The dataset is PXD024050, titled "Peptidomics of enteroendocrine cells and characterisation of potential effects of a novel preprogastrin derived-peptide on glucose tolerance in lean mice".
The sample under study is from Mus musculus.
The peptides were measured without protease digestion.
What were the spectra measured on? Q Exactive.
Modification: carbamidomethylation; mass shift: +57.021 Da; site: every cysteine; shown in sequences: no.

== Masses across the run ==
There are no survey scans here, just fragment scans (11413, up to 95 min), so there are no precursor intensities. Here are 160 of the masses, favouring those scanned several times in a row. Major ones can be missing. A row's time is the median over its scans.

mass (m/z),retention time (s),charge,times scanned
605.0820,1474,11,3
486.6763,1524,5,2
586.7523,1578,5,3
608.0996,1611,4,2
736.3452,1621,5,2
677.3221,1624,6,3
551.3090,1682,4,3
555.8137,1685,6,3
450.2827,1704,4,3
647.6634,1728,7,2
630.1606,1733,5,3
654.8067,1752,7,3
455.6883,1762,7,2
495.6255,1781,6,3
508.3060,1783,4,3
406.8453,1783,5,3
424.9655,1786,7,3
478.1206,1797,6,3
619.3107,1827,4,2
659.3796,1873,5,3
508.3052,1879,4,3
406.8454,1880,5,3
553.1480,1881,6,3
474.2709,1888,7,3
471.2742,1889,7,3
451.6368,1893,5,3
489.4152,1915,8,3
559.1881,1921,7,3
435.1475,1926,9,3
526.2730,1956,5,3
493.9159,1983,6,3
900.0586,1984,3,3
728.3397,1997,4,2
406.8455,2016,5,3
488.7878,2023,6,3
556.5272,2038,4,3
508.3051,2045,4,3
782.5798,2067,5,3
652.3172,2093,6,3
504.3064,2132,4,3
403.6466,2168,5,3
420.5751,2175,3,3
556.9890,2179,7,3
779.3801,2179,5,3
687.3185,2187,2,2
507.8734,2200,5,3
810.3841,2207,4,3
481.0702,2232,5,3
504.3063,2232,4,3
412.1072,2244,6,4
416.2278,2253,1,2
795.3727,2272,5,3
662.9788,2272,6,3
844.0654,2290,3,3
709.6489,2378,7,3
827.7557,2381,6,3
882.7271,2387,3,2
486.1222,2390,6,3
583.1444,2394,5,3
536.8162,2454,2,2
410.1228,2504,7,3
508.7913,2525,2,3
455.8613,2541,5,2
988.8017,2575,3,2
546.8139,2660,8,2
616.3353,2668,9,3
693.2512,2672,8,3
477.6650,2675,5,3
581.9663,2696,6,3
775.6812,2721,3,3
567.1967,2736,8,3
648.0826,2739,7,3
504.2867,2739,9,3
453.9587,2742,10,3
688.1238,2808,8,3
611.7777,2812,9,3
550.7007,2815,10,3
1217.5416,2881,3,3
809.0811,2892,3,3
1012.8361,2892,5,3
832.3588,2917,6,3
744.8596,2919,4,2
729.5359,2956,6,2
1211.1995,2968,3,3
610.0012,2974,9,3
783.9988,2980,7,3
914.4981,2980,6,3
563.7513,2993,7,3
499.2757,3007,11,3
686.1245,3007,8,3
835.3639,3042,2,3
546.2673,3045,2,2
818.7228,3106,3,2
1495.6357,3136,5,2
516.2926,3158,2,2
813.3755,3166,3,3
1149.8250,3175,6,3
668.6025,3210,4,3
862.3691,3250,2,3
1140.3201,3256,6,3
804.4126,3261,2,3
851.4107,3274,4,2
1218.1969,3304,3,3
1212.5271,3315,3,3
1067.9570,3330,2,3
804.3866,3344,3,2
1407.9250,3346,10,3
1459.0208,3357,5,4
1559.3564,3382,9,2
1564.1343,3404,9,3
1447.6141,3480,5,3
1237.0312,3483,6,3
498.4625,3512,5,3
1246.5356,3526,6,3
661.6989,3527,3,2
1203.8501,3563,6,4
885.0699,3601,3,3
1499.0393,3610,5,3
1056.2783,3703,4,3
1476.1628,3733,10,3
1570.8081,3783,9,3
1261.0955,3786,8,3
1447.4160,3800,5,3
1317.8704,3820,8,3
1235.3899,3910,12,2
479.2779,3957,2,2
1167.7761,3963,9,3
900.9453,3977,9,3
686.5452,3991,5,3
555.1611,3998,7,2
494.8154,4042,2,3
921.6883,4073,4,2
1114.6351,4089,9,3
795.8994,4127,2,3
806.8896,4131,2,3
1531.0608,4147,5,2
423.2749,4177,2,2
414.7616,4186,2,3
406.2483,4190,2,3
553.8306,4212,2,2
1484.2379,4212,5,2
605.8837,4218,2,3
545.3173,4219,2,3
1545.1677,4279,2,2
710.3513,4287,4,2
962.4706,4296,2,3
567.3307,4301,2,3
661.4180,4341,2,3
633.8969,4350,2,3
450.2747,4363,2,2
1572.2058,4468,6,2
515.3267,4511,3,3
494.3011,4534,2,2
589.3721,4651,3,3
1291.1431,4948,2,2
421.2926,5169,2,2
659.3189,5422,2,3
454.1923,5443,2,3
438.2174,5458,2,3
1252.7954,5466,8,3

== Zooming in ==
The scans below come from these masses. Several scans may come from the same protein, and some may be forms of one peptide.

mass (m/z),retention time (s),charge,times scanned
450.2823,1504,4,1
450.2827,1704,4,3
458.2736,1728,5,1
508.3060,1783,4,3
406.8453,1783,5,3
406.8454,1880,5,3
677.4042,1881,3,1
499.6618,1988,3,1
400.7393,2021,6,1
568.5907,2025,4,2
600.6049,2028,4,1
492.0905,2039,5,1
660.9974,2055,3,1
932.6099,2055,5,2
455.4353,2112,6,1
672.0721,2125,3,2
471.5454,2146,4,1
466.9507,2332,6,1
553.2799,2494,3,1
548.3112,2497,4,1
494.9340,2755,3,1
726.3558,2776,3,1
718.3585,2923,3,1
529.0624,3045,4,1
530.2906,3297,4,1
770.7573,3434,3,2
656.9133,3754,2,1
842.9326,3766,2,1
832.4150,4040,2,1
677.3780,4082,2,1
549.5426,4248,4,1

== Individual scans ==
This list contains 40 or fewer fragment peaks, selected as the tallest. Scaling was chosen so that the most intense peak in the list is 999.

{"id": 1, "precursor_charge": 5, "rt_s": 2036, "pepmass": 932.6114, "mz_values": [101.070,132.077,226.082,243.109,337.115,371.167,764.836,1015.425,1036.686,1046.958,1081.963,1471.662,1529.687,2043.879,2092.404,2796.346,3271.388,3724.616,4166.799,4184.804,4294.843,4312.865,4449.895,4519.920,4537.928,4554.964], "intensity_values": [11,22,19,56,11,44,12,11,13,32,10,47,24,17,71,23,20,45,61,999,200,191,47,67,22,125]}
What each peak is: nothing assigned
Assignment: none found

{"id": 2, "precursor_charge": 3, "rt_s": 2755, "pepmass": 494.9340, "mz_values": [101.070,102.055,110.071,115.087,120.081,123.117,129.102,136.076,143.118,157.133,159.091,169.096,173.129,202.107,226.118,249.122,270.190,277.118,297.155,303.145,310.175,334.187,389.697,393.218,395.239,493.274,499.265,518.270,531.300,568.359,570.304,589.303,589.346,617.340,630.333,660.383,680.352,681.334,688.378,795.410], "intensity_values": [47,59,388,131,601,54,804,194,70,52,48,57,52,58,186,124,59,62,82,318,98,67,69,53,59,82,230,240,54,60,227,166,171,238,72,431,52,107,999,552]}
What each peak is: y(2) +HF (303.145), y(4) +PV (499.265), y(5) +A (570.304), y(7) +PQ (795.410), b(4) (518.270), b(5) +V (617.340), b(6) +A (688.378), b(7)(2+) +P (393.218), y(6)-17 (681.334), y(7)-17(2+) (389.697), a(5) (589.346), a(6) (660.383), internal AP (169.096), internal PQ (226.118), internal APQ (297.155), internal PVH (334.187), internal PQAPV (493.274), internal PQAPVH (630.333), immonium Q (101.070), immonium H (110.071), immonium F (120.081)
Assignment: VFRDVAPQAPVHF (99%)

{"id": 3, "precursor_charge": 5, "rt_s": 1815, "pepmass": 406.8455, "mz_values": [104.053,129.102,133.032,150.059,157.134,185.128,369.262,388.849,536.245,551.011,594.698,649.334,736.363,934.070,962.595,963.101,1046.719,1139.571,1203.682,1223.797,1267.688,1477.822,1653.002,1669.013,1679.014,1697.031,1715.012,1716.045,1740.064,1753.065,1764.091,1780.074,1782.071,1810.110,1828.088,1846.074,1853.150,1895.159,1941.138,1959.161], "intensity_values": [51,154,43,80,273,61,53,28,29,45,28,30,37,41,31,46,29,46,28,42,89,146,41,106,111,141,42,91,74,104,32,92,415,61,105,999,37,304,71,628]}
What each peak is: y(1) +M (150.059), y(4) +RET (536.245), y(5) +I (649.334), y(6) +S (736.363), y(10) (1267.688), y(12) +PL (1477.822), y(15) +IRV (1846.074), y(16) +L (1959.161), b(2) +AL (185.128), y(10)-64 (1203.682), y(15)-64 (1782.071), y(15)-18 (1828.088), y(16)-64 (1895.159), y(16)-18 (1941.138), a(2) (157.134), internal IRV (369.262), immonium M (104.053)
Assignment: ALIRVPLKKM(ox)KSIRETM (99%)

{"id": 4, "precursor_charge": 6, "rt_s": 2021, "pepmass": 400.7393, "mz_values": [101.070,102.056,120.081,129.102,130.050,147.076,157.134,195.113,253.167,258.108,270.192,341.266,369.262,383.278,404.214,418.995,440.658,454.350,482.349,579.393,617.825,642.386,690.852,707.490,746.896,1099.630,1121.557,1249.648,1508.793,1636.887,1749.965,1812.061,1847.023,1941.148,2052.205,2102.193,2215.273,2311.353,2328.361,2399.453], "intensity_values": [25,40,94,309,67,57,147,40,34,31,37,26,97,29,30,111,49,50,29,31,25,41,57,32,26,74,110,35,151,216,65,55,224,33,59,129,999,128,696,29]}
Compared with scan 3, this peptide measures about 369.20 Da heavier. Shifted by that mass: that scan's y(10) to 1636.887 (y(13) here), y(12) to 1847.023 (y(15) here), y(15) to 2215.273 (y(18) here), y(16) to 2328.361 (y(19) here).
What each peak is: y(1) +Q (147.076), y(3) +KE (404.214), y(9) (1121.557), y(10) +K (1249.648), y(11)(2+) +M (690.852), y(12) +K (1508.793), y(13) +K (1636.887), y(14) +L (1749.965), y(15) +P (1847.023), y(17) +RV (2102.193), y(18) +I (2215.273), y(19) +L (2328.361), y(1)-17 (130.050), y(2)-18 (258.108), y(18)-17(2+) (1099.630), y(19)-17 (2311.353), a(2) (157.134), internal IR (270.192), internal IRV (369.262), internal LIR (383.278), immonium Q (101.070), immonium E (102.056)
Assignment: ALIRVPLKKMKSIRETMKEQ (99%)

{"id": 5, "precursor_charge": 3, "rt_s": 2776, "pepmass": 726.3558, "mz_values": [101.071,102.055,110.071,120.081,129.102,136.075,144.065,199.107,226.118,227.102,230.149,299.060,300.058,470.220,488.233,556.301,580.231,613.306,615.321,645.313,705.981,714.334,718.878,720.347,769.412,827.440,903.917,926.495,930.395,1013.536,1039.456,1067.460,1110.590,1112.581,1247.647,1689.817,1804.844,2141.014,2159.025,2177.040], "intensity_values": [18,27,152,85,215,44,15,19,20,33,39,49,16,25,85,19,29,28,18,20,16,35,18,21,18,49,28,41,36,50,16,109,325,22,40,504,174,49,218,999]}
What each peak is: y(4) (613.306), y(6) +TL (827.440), y(8) +SV (1013.536), y(9) +P (1110.590), y(10) +H (1247.647), y(14) (1689.817), y(15) +D (1804.844), b(1) +(ac)-T (144.065), b(4) +TKD (488.233), b(6) +PE (714.334), b(8) +SE (930.395), b(9) +H (1067.460), y(10)-18(2+) (615.321), b(2)-18 (227.102), b(4)-18 (470.220), precursor-18(3+) (720.347), precursor (2177.040), internal TK (230.149), internal PESEH (580.231), immonium Q (101.071), immonium E (102.055), immonium H (110.071), immonium F (120.081), immonium Y (136.075)
Assignment: (ac)-TTKDPESEHPSVTLFRQY (99%)

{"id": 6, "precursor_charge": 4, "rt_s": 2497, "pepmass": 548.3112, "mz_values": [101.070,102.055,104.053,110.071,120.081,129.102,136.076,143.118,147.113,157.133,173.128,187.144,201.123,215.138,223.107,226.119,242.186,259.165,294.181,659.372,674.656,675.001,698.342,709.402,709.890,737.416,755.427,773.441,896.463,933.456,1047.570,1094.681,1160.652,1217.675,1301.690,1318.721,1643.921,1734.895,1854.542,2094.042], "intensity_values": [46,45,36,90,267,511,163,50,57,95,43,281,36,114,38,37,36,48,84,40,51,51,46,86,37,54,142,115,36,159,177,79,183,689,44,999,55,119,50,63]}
What each peak is: y(1) +K (147.113), y(2) +F (294.181), y(9) (1047.570), y(10) +L (1160.652), y(11) +G (1217.675), y(12) +T (1318.721), y(13)(2+) +V (709.402), y(18)(3+) (659.372), b(2) +TL (215.138), b(7) (773.441), y(1)-18 (129.102), y(12)-17 (1301.690), b(7)-18 (755.427), a(2) (187.144), internal TV-28 (173.128), internal TV (201.123), internal LK (242.186), immonium Q (101.070), immonium F (120.081)
Assignment: TLLKDTTVTGLGRGQQQVFK (90%)

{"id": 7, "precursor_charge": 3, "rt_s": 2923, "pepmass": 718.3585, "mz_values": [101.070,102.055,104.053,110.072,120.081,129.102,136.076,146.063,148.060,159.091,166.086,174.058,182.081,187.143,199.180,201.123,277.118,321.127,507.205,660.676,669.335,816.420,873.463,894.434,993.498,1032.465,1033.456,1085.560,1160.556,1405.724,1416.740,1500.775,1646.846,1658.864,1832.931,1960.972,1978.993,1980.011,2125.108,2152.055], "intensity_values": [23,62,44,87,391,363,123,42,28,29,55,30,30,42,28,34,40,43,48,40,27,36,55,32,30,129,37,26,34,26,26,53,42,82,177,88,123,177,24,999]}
What each peak is: y(1) +F (166.086), y(4) +PDE (507.205), y(9) (1032.465), y(10) +K (1160.556), y(15) (1658.864), y(16)(2+) +S (873.463), y(17) +S (1832.931), y(18) +F (1980.011), y(18)(3+) (660.676), b(1) +(ac)-M (174.058), b(2) +F (321.127), b(8) (894.434), b(9) +V (993.498), b(15) (1646.846), y(2)-18 (277.118), b(14)-18 (1500.775), a(1) (146.063), immonium E (102.055), immonium M (104.053), immonium F (120.081)
Assignment: (ac)-MFSSSAKIVKPNGEKPDEF (99%)

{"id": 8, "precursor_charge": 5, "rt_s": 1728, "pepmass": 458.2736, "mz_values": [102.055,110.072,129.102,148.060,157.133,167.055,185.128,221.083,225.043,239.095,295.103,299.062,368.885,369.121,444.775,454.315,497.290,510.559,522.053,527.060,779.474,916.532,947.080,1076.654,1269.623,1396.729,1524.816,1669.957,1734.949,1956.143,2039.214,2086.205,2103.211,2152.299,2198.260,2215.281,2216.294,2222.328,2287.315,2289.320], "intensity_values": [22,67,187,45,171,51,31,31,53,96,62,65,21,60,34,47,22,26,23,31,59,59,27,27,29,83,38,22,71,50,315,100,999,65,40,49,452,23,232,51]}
Compared with scan 3, the neutral mass is about 257.14 Da heavier. The peaks in common include that scan's b(2). Shifted by that mass: that scan's y(10) to 1524.816 (y(12) here), y(12) to 1734.949 (y(14) here), y(15) to 2103.211 (y(17) here), y(16) to 2216.294 (y(18) here).
What each peak is: y(1) +E (148.060), y(11) (1396.729), y(12) +K (1524.816), y(14) +PL (1734.949), y(17) +IRV (2103.211), y(18) +L (2216.294), b(2) +AL (185.128), b(4) +IR (454.315), y(17)-64 (2039.214), y(18)-64 (2152.299), a(2) (157.133), immonium E (102.055)
Assignment: ALIRVPLKKMKSIRETM(ox)KE (55%); or ALIRVPLKKM(ox)KSIRETMKE (35%)

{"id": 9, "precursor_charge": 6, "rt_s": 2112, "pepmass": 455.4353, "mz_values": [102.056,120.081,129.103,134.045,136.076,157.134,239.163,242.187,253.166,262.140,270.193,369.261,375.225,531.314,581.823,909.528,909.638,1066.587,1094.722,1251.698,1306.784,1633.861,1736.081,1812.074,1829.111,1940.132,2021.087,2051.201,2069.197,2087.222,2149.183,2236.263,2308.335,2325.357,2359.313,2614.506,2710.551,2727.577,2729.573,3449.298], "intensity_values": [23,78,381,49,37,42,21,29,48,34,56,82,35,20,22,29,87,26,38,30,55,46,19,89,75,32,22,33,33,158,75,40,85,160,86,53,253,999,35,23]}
What each peak is: y(1) +D (134.045), y(2) +K (262.140), y(3) +L (375.225), y(5) +GV (531.314), y(14) (1633.861), y(17) +KMK (2021.087), y(18) +K (2149.183), y(20) +PL (2359.313), y(22) +RV (2614.506), b(2) +IR (270.193), b(3) +V (369.261), b(9) (1094.722), b(15) (1812.074), b(17) +KE (2069.197), y(18)-17(2+) (1066.587), b(2)-17 (253.166), b(17)-18 (2051.201), b(19)-18 (2236.263), precursor (2727.577), immonium E (102.056)
Assignment: IRVPLKKMKSIRETMKEQGVLKD (99%)

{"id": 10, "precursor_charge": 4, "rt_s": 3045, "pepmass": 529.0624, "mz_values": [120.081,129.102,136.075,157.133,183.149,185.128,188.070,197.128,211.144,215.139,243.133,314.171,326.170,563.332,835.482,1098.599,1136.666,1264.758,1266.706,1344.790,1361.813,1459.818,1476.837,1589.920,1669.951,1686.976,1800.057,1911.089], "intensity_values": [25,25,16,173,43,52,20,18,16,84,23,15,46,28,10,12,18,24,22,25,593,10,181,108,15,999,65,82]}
What each peak is: y(9) (1136.666), y(10) +K (1264.758), y(11) +P (1361.813), y(12) +D (1476.837), y(13) +I (1589.920), y(14) +P (1686.976), y(15) +L (1800.057), b(2) +AI (185.128), b(3) +E (314.171), y(11)-17 (1344.790), y(12)-17 (1459.818), y(14)-17 (1669.951), y(14)-17(2+) (835.482), y(16)-18 (1911.089), a(2) (157.133), internal LP-28 (183.149), internal LP (211.144), internal IE-28 (215.139), internal IE (243.133), internal PID (326.170), immonium F (120.081)
Assignment: AIELPIDPKLNKRRGFVF (90%)

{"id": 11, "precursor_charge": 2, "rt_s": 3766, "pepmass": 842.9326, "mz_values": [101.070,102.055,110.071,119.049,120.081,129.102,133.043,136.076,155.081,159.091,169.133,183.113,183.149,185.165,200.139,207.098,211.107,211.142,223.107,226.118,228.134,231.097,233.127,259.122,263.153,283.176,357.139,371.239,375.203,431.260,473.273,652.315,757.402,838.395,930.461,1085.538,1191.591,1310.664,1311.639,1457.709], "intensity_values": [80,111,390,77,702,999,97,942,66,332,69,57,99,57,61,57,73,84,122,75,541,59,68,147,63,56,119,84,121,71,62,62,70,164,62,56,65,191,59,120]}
What each peak is: y(6) (652.315), y(7) +W (838.395), y(11) (1310.664), b(2) +IN (228.134), b(3) +F (375.203), y(1)-18 (102.055), y(2)-18 (231.097), b(2)-17 (211.107), a(2) (200.139), internal PI-28 (183.149), internal PI (211.142), internal PIYV (473.273), immonium F (120.081), immonium Y (136.076), immonium W (159.091)
Assignment: INFPIYVWSSKTET (90%)

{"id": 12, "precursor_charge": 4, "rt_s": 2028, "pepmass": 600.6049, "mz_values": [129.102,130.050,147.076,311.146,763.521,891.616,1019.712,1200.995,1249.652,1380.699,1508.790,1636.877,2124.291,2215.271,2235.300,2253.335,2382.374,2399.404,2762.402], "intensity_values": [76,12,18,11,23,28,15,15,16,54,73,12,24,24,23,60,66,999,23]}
The same neutral mass as scan 4, in a different charge state and at about the same time. The peaks in common include scan 4's y(1), y(10), y(12), y(13) and y(18).
What each peak is: y(1) +Q (147.076), y(10) (1249.652), y(11) +M (1380.699), y(12) +K (1508.790), y(13) +K (1636.877), y(18) (2215.271), b(7) (763.521), b(8) +K (891.616), b(9) +K (1019.712), b(18) (2124.291), b(19) +E (2253.335), y(1)-17 (130.050), precursor (2399.404)
Assignment: ALIRVPLKKMKSIRETMKEQ (90%)

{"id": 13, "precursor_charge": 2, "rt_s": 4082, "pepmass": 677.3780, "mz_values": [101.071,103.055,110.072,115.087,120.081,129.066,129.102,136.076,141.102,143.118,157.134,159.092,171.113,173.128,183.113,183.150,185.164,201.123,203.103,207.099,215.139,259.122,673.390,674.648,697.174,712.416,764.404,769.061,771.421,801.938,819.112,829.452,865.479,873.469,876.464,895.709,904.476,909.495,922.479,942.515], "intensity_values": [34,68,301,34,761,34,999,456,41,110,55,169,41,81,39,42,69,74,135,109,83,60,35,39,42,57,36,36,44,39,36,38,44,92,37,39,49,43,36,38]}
What each peak is: y(7) (865.479), b(9) (904.476), immonium F (120.081)
Assignment: KTATSTSNLKRF (45%)

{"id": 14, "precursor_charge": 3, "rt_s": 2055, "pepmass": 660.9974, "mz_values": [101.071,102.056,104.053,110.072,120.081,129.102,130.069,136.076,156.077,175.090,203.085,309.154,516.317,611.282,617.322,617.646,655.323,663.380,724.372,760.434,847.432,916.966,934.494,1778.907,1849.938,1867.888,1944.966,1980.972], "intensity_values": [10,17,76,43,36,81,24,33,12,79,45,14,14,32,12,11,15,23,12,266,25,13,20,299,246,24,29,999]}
What each peak is: y(4) (516.317), y(5) +F (663.380), y(6) +P (760.434), y(8) +SS (934.494), y(16) (1778.907), y(17) +A (1849.938), y(17)(3+) (617.322), b(2) +MA (203.085), b(12)(2+) (611.282), y(17)-17(2+) (916.966), a(2) (175.090), precursor-17(3+) (655.323), precursor (1980.972), immonium E (102.056), immonium M (104.053), immonium F (120.081)
Assignment: MAGSSRKEAESSPFVERL (90%)

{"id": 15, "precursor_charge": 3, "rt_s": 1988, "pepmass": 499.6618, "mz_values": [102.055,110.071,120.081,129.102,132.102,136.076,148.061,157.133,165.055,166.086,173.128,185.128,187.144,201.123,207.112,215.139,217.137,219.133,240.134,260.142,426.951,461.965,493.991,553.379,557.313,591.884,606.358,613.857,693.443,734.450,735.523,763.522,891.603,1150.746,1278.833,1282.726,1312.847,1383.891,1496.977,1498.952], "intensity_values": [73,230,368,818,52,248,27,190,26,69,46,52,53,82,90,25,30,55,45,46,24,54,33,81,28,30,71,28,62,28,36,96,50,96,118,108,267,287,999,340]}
Against scan 12, this peptide measures about 902.43 Da lighter. Recurring here: scan 12's b(7) and b(8). Shifted by that mass: that scan's y(12) to 606.358 (y(5) here), y(13) to 734.450 (y(6) here), y(18) to 1312.847 (y(11) here).
What each peak is: y(1) +I (132.102), y(2) +S (219.133), y(5) +KMK (606.358), y(6) +K (734.450), y(11) (1312.847), b(2) +AL (185.128), b(5) +IRV (553.379), b(7) +PL (763.522), b(8) +K (891.603), b(10) +KM (1150.746), b(11) +K (1278.833), y(2)-18 (201.123), a(2) (157.133), a(7) (735.523), precursor-17(3+) (493.991)
Assignment: ALIRVPLKKMKSI (99%)

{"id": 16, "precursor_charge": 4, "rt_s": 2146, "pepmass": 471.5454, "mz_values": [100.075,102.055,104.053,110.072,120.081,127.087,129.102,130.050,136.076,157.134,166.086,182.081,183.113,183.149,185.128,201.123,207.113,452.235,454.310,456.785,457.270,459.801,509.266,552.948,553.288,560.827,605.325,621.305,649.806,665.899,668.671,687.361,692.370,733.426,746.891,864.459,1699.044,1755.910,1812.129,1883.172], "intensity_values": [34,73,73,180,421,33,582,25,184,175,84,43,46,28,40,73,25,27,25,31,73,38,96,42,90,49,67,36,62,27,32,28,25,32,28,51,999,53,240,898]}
Against scan 15, this peptide measures about 386.19 Da heavier. The peaks in common include scan 15's b(2). Shifted by that mass: that scan's y(2) to 605.325 (y(5) here), y(11) to 1699.044 (y(14) here).
What each peak is: y(5) (605.325), y(6) +K (733.426), y(7) +M (864.459), y(9)(2+) +KK (560.827), y(11)(2+) +PL (665.899), y(14) +IRV (1699.044), y(15) +L (1812.129), b(2) +AL (185.128), b(4) +IR (454.310), y(1)-18 (102.055), a(2) (157.134), precursor (1883.172), immonium M (104.053)
Assignment: ALIRVPLKKMKSIRET (99%)

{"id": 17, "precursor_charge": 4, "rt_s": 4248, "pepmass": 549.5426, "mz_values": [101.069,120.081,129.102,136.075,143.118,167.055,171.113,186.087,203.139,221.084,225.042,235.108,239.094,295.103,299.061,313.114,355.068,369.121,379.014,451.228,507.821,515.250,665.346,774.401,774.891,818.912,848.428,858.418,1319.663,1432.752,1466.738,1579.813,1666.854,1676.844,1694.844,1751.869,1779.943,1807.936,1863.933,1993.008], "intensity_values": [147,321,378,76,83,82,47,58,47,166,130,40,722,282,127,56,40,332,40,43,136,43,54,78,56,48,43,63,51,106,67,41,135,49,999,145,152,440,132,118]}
What each peak is: y(2) +LA (203.139), b(11) (1319.663), b(12) +L (1432.752), b(13)(2+) +D (774.401), b(14) +F (1694.844), b(15) +L (1807.936), b(17) +QG (1993.008), b(14)-18 (1676.844), a(14) (1666.854), a(15) (1779.943), immonium Q (101.069), immonium F (120.081)
Assignment: LDKPDEWHKGLLDFLQGLA (90%)

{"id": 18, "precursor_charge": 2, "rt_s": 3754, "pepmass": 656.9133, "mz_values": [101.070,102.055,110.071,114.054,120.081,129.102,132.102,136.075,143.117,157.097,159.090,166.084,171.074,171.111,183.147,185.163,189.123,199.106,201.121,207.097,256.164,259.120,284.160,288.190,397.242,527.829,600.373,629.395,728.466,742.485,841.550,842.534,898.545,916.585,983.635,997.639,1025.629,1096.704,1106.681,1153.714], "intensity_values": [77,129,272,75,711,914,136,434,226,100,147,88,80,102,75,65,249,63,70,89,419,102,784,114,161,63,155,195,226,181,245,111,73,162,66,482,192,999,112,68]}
What each peak is: y(1) +L (132.102), y(2) +G (189.123), y(3) +V (288.190), y(9) (916.585), b(1) +(ac)-A (114.054), b(2) +G (171.074), b(3) +L (284.160), b(4) +L (397.242), b(10) (1025.629), y(2)-18 (171.111), b(11)-18 (1106.681), a(3) (256.164), a(10) (997.639)
Assignment: (ac)-AGLLKKTTGLVGL (99%)

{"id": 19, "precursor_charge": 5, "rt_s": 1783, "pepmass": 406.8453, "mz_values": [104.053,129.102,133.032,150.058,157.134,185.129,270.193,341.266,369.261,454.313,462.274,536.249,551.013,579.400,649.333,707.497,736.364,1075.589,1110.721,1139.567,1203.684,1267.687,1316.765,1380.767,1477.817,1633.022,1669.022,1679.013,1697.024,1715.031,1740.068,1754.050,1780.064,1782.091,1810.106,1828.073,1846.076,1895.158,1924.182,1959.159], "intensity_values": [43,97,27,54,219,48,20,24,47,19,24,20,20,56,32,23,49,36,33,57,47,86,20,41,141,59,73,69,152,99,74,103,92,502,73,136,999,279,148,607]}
Same precursor as scan 3. Shared peaks include that scan's y(1), y(4), y(5), y(6), y(10), y(12), y(15) and y(16).
What each peak is: y(1) +M (150.058), y(4) +RET (536.249), y(5) +I (649.333), y(6) +S (736.364), y(10) (1267.687), y(11) +L (1380.767), y(12) +P (1477.817), y(15) +IRV (1846.076), y(16) +L (1959.159), b(2) +AL (185.129), b(4) +IR (454.313), y(9)-64 (1075.589), y(10)-64 (1203.684), y(11)-64 (1316.765), y(15)-18 (1828.073), y(16)-64 (1895.158), a(2) (157.134), internal IR (270.193), internal IRV (369.261), immonium M (104.053)
Assignment: ALIRVPLKKM(ox)KSIRETM (99%)

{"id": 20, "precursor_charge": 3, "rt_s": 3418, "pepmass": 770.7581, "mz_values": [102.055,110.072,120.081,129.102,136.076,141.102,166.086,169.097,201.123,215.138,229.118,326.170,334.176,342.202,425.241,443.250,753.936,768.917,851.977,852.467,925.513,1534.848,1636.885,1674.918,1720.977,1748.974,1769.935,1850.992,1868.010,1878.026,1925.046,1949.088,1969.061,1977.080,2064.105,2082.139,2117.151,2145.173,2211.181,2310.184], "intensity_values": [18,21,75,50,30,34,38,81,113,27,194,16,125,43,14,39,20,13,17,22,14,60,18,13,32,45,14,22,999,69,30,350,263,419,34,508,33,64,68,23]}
What each peak is: y(1) +F (166.086), y(3) +PA (334.176), y(19) (1868.010), y(20) +T (1969.061), y(21) +L (2082.139), y(22) +E (2211.181), b(2) +VE (229.118), b(3) +L (342.202), b(4) +T (443.250), b(19) (1878.026), b(20) +V (1977.080), b(22) +PA (2145.173), y(19)-17 (1850.992), b(4)-18 (425.241), b(16)-18 (1674.918), a(2) (201.123), a(20) (1949.088), internal PA-28 (141.102), internal PA (169.097), internal LT (215.138), immonium E (102.055), immonium F (120.081)
Assignment: VELTPQGTLAERIRAGGAGVPAF (90%)

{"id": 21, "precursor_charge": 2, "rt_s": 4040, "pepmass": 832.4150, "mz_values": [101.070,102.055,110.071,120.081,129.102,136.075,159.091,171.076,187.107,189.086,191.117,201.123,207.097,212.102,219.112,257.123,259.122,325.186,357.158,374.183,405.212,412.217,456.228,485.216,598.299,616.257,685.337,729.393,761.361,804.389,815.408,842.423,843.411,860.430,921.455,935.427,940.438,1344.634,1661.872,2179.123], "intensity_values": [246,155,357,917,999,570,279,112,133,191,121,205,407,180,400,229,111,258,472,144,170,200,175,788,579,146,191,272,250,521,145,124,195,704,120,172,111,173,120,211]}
What each peak is: y(2) +ST (207.097), y(7) (804.389), y(8) +M (935.427), b(2) +FA (219.112), b(4) +VS (405.212), b(7) +PNL (729.393), b(8) +M (860.430), b(12) (1344.634), y(1)-18 (102.055), y(2)-18 (189.086), b(6)-18 (598.299), b(8)-18 (842.423), b(8)-17 (843.411), a(2) (191.117), internal VS (187.107), internal IS (201.123), internal PN (212.102), internal QQ (257.123), internal PNL (325.186), internal PMQ (357.158), internal SPNL (412.217), internal PNLM (456.228), internal PMQQ (485.216), immonium Q (101.070), immonium F (120.081)
Assignment: FAVSPNLMPMQQIST (90%)

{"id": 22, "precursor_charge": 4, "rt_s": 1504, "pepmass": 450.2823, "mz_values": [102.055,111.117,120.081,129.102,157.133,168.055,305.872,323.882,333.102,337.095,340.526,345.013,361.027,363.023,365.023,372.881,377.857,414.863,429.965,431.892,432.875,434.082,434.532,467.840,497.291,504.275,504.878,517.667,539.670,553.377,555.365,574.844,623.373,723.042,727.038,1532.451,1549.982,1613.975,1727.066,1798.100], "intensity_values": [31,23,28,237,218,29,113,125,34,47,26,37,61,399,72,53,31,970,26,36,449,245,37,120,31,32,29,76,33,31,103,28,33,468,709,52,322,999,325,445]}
Compared with scan 19, this peptide measures about 232.09 Da lighter. Moved by the same mass: that scan's y(6) to 504.275 (y(4) here), y(15) to 1613.975 (y(13) here), y(16) to 1727.066 (y(14) here).
What each peak is: y(4) (504.275), y(9)(2+) (574.844), y(10)(2+) +P (623.373), y(13) +IRV (1613.975), y(14) +L (1727.066), b(5) (553.377), y(13)-64 (1549.982), a(2) (157.133), precursor (1798.100), immonium E (102.055)
Assignment: ALIRVPLKKM(ox)KSIRE (90%)

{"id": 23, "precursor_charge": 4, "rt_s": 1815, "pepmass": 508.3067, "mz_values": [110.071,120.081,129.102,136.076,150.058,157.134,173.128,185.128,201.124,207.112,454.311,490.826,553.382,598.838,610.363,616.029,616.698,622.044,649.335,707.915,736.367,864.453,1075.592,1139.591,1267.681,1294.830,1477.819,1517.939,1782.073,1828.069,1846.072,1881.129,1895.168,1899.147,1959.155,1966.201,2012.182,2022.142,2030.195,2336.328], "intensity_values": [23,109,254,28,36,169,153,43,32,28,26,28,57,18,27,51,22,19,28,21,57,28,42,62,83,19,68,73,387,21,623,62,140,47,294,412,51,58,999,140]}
The same neutral mass as scan 3, at another charge and at about the same time. Shared peaks include scan 3's b(2), y(1), y(5), y(6), y(10), y(12), y(15) and y(16).
What each peak is: y(1) +M (150.058), y(5) (649.335), y(6) +S (736.367), y(7) +K (864.453), y(9) +KM(ox) (1139.591), y(10) +K (1267.681), y(12) +PL (1477.819), y(15) +IRV (1846.072), y(15)(3+) (616.029), y(16) +L (1959.155), b(2) +AL (185.128), b(4) +IR (454.311), b(5) +V (553.382), b(11) (1294.830), b(16) (1881.129), y(9)-64 (1075.592), y(15)-64 (1782.073), y(15)-18 (1828.069), y(16)-64 (1895.168), a(2) (157.134), precursor (2030.195)
Assignment: ALIRVPLKKM(ox)KSIRETM (99%)

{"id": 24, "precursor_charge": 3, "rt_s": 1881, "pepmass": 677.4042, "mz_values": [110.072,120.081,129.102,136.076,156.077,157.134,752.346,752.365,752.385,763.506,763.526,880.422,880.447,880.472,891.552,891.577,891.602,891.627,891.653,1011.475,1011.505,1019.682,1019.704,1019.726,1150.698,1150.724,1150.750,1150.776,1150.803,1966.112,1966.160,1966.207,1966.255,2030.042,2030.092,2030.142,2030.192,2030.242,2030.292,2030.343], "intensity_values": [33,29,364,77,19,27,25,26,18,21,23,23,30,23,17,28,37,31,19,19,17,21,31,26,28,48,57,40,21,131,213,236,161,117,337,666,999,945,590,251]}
Compared with scan 16, the neutral mass is about 147.04 Da heavier. Shifted by that mass: scan 16's y(5) to 752.365 (y(6) here), y(6) to 880.447 (y(7) here), y(7) to 1011.505 (y(8) here).
What each peak is: y(6) (752.365), y(7) +K (880.447), y(8) +M (1011.505), b(7) (763.526), b(8) +K (891.602), b(9) +K (1019.704), b(10) +M (1150.750), a(2) (157.134), precursor (2030.192)
Assignment: ALIRVPLKKMKSIRETM(ox) (90%)

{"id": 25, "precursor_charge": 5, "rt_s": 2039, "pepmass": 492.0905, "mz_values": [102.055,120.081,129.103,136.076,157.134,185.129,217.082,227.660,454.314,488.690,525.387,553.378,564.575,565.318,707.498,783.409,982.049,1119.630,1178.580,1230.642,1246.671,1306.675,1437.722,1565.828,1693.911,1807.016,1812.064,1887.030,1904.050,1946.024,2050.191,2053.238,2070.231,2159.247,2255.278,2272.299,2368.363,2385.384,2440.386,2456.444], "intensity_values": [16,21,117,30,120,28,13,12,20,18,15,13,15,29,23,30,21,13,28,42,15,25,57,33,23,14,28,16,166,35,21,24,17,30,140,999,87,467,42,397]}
Against scan 4, the neutral mass is about 57.02 Da heavier. Shifted by that mass: that scan's y(9) to 1178.580 (y(10) here), y(10) to 1306.675 (y(11) here), y(12) to 1565.828 (y(13) here), y(13) to 1693.911 (y(14) here), y(14) to 1807.016 (y(15) here).
What each peak is: y(10) (1178.580), y(11) +K (1306.675), y(12) +M (1437.722), y(13) +K (1565.828), y(13)(2+) (783.409), y(14) +K (1693.911), y(15) +L (1807.016), y(16) +P (1904.050), y(18) +RV (2159.247), y(19) +I (2272.299), y(20) +L (2385.384), b(2) +AL (185.129), b(4) +IR (454.314), b(4)(2+) (227.660), b(5) +V (553.378), y(16)-17 (1887.030), y(19)-17 (2255.278), y(20)-17 (2368.363), a(2) (157.134), a(5) (525.387), precursor-17(5+) (488.690), immonium E (102.055)
Assignment: ALIRVPLKKMKSIRETMKEQG (99%)

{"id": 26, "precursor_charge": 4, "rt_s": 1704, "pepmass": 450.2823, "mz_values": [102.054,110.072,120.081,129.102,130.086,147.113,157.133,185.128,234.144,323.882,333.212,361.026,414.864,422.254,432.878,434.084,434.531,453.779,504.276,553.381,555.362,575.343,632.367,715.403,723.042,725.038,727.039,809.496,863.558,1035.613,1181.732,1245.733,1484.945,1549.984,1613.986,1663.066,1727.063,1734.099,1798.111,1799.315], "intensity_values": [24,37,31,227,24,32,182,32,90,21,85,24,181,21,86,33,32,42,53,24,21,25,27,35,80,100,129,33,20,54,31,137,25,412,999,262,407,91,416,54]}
The same precursor as scan 22, but 3 min later. Recurring here: that scan's b(5), y(4), y(13) and y(14).
What each peak is: y(4) (504.276), y(5) +K (632.367), y(10) (1245.733), y(13) +IRV (1613.986), y(14) +L (1727.063), b(2) +AL (185.128), b(5) +IRV (553.381), y(10)-64 (1181.732), y(13)-64 (1549.984), y(14)-64 (1663.066), a(2) (157.133), precursor (1798.111), immonium E (102.054)
Assignment: ALIRVPLKKM(ox)KSIRE (90%)

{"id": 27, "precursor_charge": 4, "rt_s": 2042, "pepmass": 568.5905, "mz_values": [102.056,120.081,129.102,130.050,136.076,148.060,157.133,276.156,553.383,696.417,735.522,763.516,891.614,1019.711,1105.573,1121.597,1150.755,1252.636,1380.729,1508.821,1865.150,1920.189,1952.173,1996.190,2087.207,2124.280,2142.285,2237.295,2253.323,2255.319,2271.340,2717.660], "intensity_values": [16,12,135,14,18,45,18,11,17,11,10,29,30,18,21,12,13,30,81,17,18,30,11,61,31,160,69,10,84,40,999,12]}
Compared with scan 12, the neutral mass is about 128.06 Da lighter. The peaks in common include that scan's b(7), b(8), b(9) and b(18). Shifted by that mass: scan 12's y(10) to 1121.597 (y(9) here), y(11) to 1252.636 (y(10) here), y(12) to 1380.729 (y(11) here), y(13) to 1508.821 (y(12) here), y(18) to 2087.207 (y(17) here).
What each peak is: y(1) +E (148.060), y(2) +K (276.156), y(9) (1121.597), y(10) +M (1252.636), y(11) +K (1380.729), y(12) +K (1508.821), y(17) (2087.207), y(17)(3+) (696.417), b(5) (553.383), b(7) +PL (763.516), b(8) +K (891.614), b(9) +K (1019.711), b(10) +M (1150.755), b(16) (1865.150), b(17) +M (1996.190), b(18) +K (2124.280), y(1)-18 (130.050), a(2) (157.133), a(7) (735.522), precursor (2271.340), immonium E (102.056)
Assignment: ALIRVPLKKMKSIRETMKE (99%)

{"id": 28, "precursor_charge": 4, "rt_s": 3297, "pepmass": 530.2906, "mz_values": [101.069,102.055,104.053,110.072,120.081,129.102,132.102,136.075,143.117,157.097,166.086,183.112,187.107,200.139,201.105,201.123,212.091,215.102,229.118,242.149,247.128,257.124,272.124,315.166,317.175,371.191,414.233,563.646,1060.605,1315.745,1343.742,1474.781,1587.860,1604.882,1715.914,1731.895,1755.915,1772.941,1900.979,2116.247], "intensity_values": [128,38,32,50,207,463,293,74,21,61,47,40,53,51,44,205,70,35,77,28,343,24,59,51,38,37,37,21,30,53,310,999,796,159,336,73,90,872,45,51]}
What each peak is: y(1) +L (132.102), y(2) +D (247.128), b(2) +AK (200.139), b(3) +D (315.166), b(4) +V (414.233), b(13) (1343.742), b(14) +M (1474.781), b(15) +L (1587.860), b(16) +Q (1715.914), b(17) +G (1772.941), y(2)-18 (229.118), y(18)-18 (1900.979), b(2)-17 (183.112), b(17)-17 (1755.915), a(13) (1315.745), internal GV-28 (129.102), internal GV (157.097), internal DV-28 (187.107), internal DV (215.102), internal LQ (242.149), internal GVD (272.124), immonium Q (101.069), immonium M (104.053), immonium F (120.081)
Assignment: AKDVKFGADARALMLQGVDL (99%)

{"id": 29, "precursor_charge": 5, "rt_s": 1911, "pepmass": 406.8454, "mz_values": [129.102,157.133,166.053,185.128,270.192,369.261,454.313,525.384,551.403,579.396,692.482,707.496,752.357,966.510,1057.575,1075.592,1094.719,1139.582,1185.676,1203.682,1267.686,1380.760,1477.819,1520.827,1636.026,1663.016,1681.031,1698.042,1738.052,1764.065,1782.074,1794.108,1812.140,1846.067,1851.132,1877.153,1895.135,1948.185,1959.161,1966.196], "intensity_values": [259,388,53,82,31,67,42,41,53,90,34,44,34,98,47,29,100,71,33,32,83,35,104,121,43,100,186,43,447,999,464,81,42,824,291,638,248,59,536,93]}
The same precursor as scan 19, but 2 min later. A modification may sit on another residue here, which would move the fragments between the two sites. Shared peaks include that scan's b(2), b(4), y(10), y(11), y(12), y(15) and y(16).
What each peak is: y(1) +M(ox) (166.053), y(6) (752.357), y(9) +KMK (1139.582), y(10) +K (1267.686), y(11) +L (1380.760), y(12) +P (1477.819), y(15) +IRV (1846.067), y(16) +L (1959.161), b(2) +AL (185.128), b(4) +IR (454.313), y(9)-64 (1075.592), y(10)-64 (1203.682), y(15)-64 (1782.074), a(2) (157.133), internal IRV (369.261)
Assignment: ALIRVPLKKMKSIRETM(ox) (95%)

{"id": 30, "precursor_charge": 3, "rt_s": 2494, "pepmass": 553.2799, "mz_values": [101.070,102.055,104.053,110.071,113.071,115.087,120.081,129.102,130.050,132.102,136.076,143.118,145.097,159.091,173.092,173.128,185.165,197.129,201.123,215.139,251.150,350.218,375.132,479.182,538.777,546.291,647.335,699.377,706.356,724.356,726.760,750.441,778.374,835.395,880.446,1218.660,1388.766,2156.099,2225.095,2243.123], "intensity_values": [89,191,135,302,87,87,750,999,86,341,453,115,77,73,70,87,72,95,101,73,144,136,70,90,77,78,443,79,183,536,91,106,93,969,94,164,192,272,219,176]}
What each peak is: y(1) +L (132.102), y(4) +REE (546.291), y(5) +T (647.335), y(6) +M (778.374), y(7) +G (835.395), b(2) +LH (251.150), b(3) +V (350.218), b(7) (724.356), b(9) +VG (880.446), b(7)-18 (706.356), internal VT-28 (173.128), internal VT (201.123), immonium E (102.055), immonium M (104.053), immonium H (110.071)
Assignment: LHVTDTGVGMTREEL (99%)

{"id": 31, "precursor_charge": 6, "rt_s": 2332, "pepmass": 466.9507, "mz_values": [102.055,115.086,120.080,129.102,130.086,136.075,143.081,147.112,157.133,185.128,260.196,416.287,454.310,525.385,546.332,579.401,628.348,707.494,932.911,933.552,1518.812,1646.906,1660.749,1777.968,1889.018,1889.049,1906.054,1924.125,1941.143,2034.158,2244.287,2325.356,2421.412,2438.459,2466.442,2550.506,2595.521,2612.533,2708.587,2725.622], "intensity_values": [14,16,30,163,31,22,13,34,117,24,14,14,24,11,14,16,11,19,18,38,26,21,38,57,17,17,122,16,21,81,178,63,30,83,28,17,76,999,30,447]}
Relative to scan 25, the neutral mass is about 340.24 Da heavier. The peaks in common include that scan's b(2) and b(4). Moved by the same mass: that scan's y(10) to 1518.812 (y(13) here), y(11) to 1646.906 (y(14) here), y(12) to 1777.968 (y(15) here), y(13) to 1906.054 (y(16) here), y(14) to 2034.158 (y(17) here).
What each peak is: y(1) +K (147.112), y(2) +L (260.196), y(4) +GV (416.287), y(13) (1518.812), y(14) +K (1646.906), y(15) +M (1777.968), y(16) +K (1906.054), y(17) +K (2034.158), y(19) +PL (2244.287), y(22) +IRV (2612.533), y(23) +L (2725.622), b(2) +AL (185.128), b(4) +IR (454.310), y(1)-18 (129.102), y(1)-17 (130.086), y(16)-17 (1889.049), y(20)-18 (2325.356), y(22)-17 (2595.521), y(23)-17 (2708.587), a(2) (157.133), immonium E (102.055)
Assignment: ALIRVPLKKMKSIRETMKEQGVLK (99%)

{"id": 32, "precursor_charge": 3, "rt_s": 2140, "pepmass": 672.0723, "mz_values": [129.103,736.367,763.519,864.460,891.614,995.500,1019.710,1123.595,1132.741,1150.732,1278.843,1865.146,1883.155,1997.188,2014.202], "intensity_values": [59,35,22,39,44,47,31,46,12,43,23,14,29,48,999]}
Against scan 24, the neutral mass is about 16.00 Da lighter. Shared peaks include scan 24's b(7), b(8) and b(9). Moved by the same mass: that scan's y(6) to 736.367, y(7) to 864.460, y(8) to 995.500.
What each peak is: y(6) (736.367), y(7) +K (864.460), y(8) +M (995.500), y(9) +K (1123.595), b(7) (763.519), b(8) +K (891.614), b(9) +K (1019.710), b(11) +MK (1278.843), b(16) (1865.146), b(10)-18 (1132.741), precursor (2014.202)
Assignment: ALIRVPLKKMKSIRETM (90%)

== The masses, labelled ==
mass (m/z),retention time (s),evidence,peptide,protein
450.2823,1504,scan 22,ALIRVPLKKM(ox)KSIRE,Pgc
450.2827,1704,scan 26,ALIRVPLKKM(ox)KSIRE,Pgc
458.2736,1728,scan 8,ALIRVPLKKMKSIRETM(ox)KE (site uncertain),Pgc
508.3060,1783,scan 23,ALIRVPLKKM(ox)KSIRETM,Pgc
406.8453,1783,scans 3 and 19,ALIRVPLKKM(ox)KSIRETM,Pgc
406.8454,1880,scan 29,ALIRVPLKKMKSIRETM(ox),Pgc
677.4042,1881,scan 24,ALIRVPLKKMKSIRETM(ox),Pgc
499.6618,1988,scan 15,ALIRVPLKKMKSI,Pgc
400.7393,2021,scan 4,ALIRVPLKKMKSIRETMKEQ,Pgc
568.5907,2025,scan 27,ALIRVPLKKMKSIRETMKE,Pgc
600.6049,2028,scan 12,ALIRVPLKKMKSIRETMKEQ,Pgc
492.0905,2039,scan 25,ALIRVPLKKMKSIRETMKEQG,Pgc
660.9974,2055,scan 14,MAGSSRKEAESSPFVERL,Hsp90b1
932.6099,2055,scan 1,not assigned,-
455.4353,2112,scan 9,IRVPLKKMKSIRETMKEQGVLKD,Pgc
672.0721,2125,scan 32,ALIRVPLKKMKSIRETM,Pgc
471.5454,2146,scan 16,ALIRVPLKKMKSIRET,Pgc
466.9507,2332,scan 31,ALIRVPLKKMKSIRETMKEQGVLK,Pgc
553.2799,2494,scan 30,LHVTDTGVGMTREEL,Hsp90b1
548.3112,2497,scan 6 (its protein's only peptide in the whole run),TLLKDTTVTGLGRGQQQVFK,Hadha (rests on one peptide)
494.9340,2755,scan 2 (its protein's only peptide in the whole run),VFRDVAPQAPVHF,Hint2 (rests on one peptide)
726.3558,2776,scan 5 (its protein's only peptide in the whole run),(ac)-TTKDPESEHPSVTLFRQY,Acy1 (rests on one peptide)
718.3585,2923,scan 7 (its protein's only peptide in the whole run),(ac)-MFSSSAKIVKPNGEKPDEF,Rps7 (rests on one peptide)
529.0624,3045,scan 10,AIELPIDPKLNKRRGFVF,Hnrnpab
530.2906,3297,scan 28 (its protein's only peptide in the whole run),AKDVKFGADARALMLQGVDL,Hspd1 (rests on one peptide)
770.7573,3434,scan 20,VELTPQGTLAERIRAGGAGVPAF,Oxct1
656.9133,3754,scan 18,(ac)-AGLLKKTTGLVGL,Ndufa5
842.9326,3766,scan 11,INFPIYVWSSKTET,Hsp90b1
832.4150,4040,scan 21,FAVSPNLMPMQQIST,Oxct1
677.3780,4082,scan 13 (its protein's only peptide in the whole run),KTATSTSNLKRF (only a guess),"Fsip2, if the peptide is right (rests on one peptide)"
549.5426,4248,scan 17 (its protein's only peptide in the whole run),LDKPDEWHKGLLDFLQGLA,Abhd14b (rests on one peptide)

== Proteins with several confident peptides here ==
- Scans 3, 4, 8, 9, 12, 15, 16, 19, 22, 23, 24, 25, 26, 27, 29, 31 and 32: 9 peptides of Gastricsin (Pgc, Q9D7R7). These scans cover residues 17-41 of its 392 residues.
- Scans 11, 14 and 30: 3 peptides of Endoplasmin (Hsp90b1, P08113). These scans cover residues 145-159, 275-288 and 541-558 of its 802 residues.
- Scans 20 and 21: 2 peptides of Succinyl-CoA:3-ketoacid coenzyme A transferase 1, mitochondrial (Oxct1, Q9D0K2). These scans cover residues 133-155 and 506-520 of its 520 residues.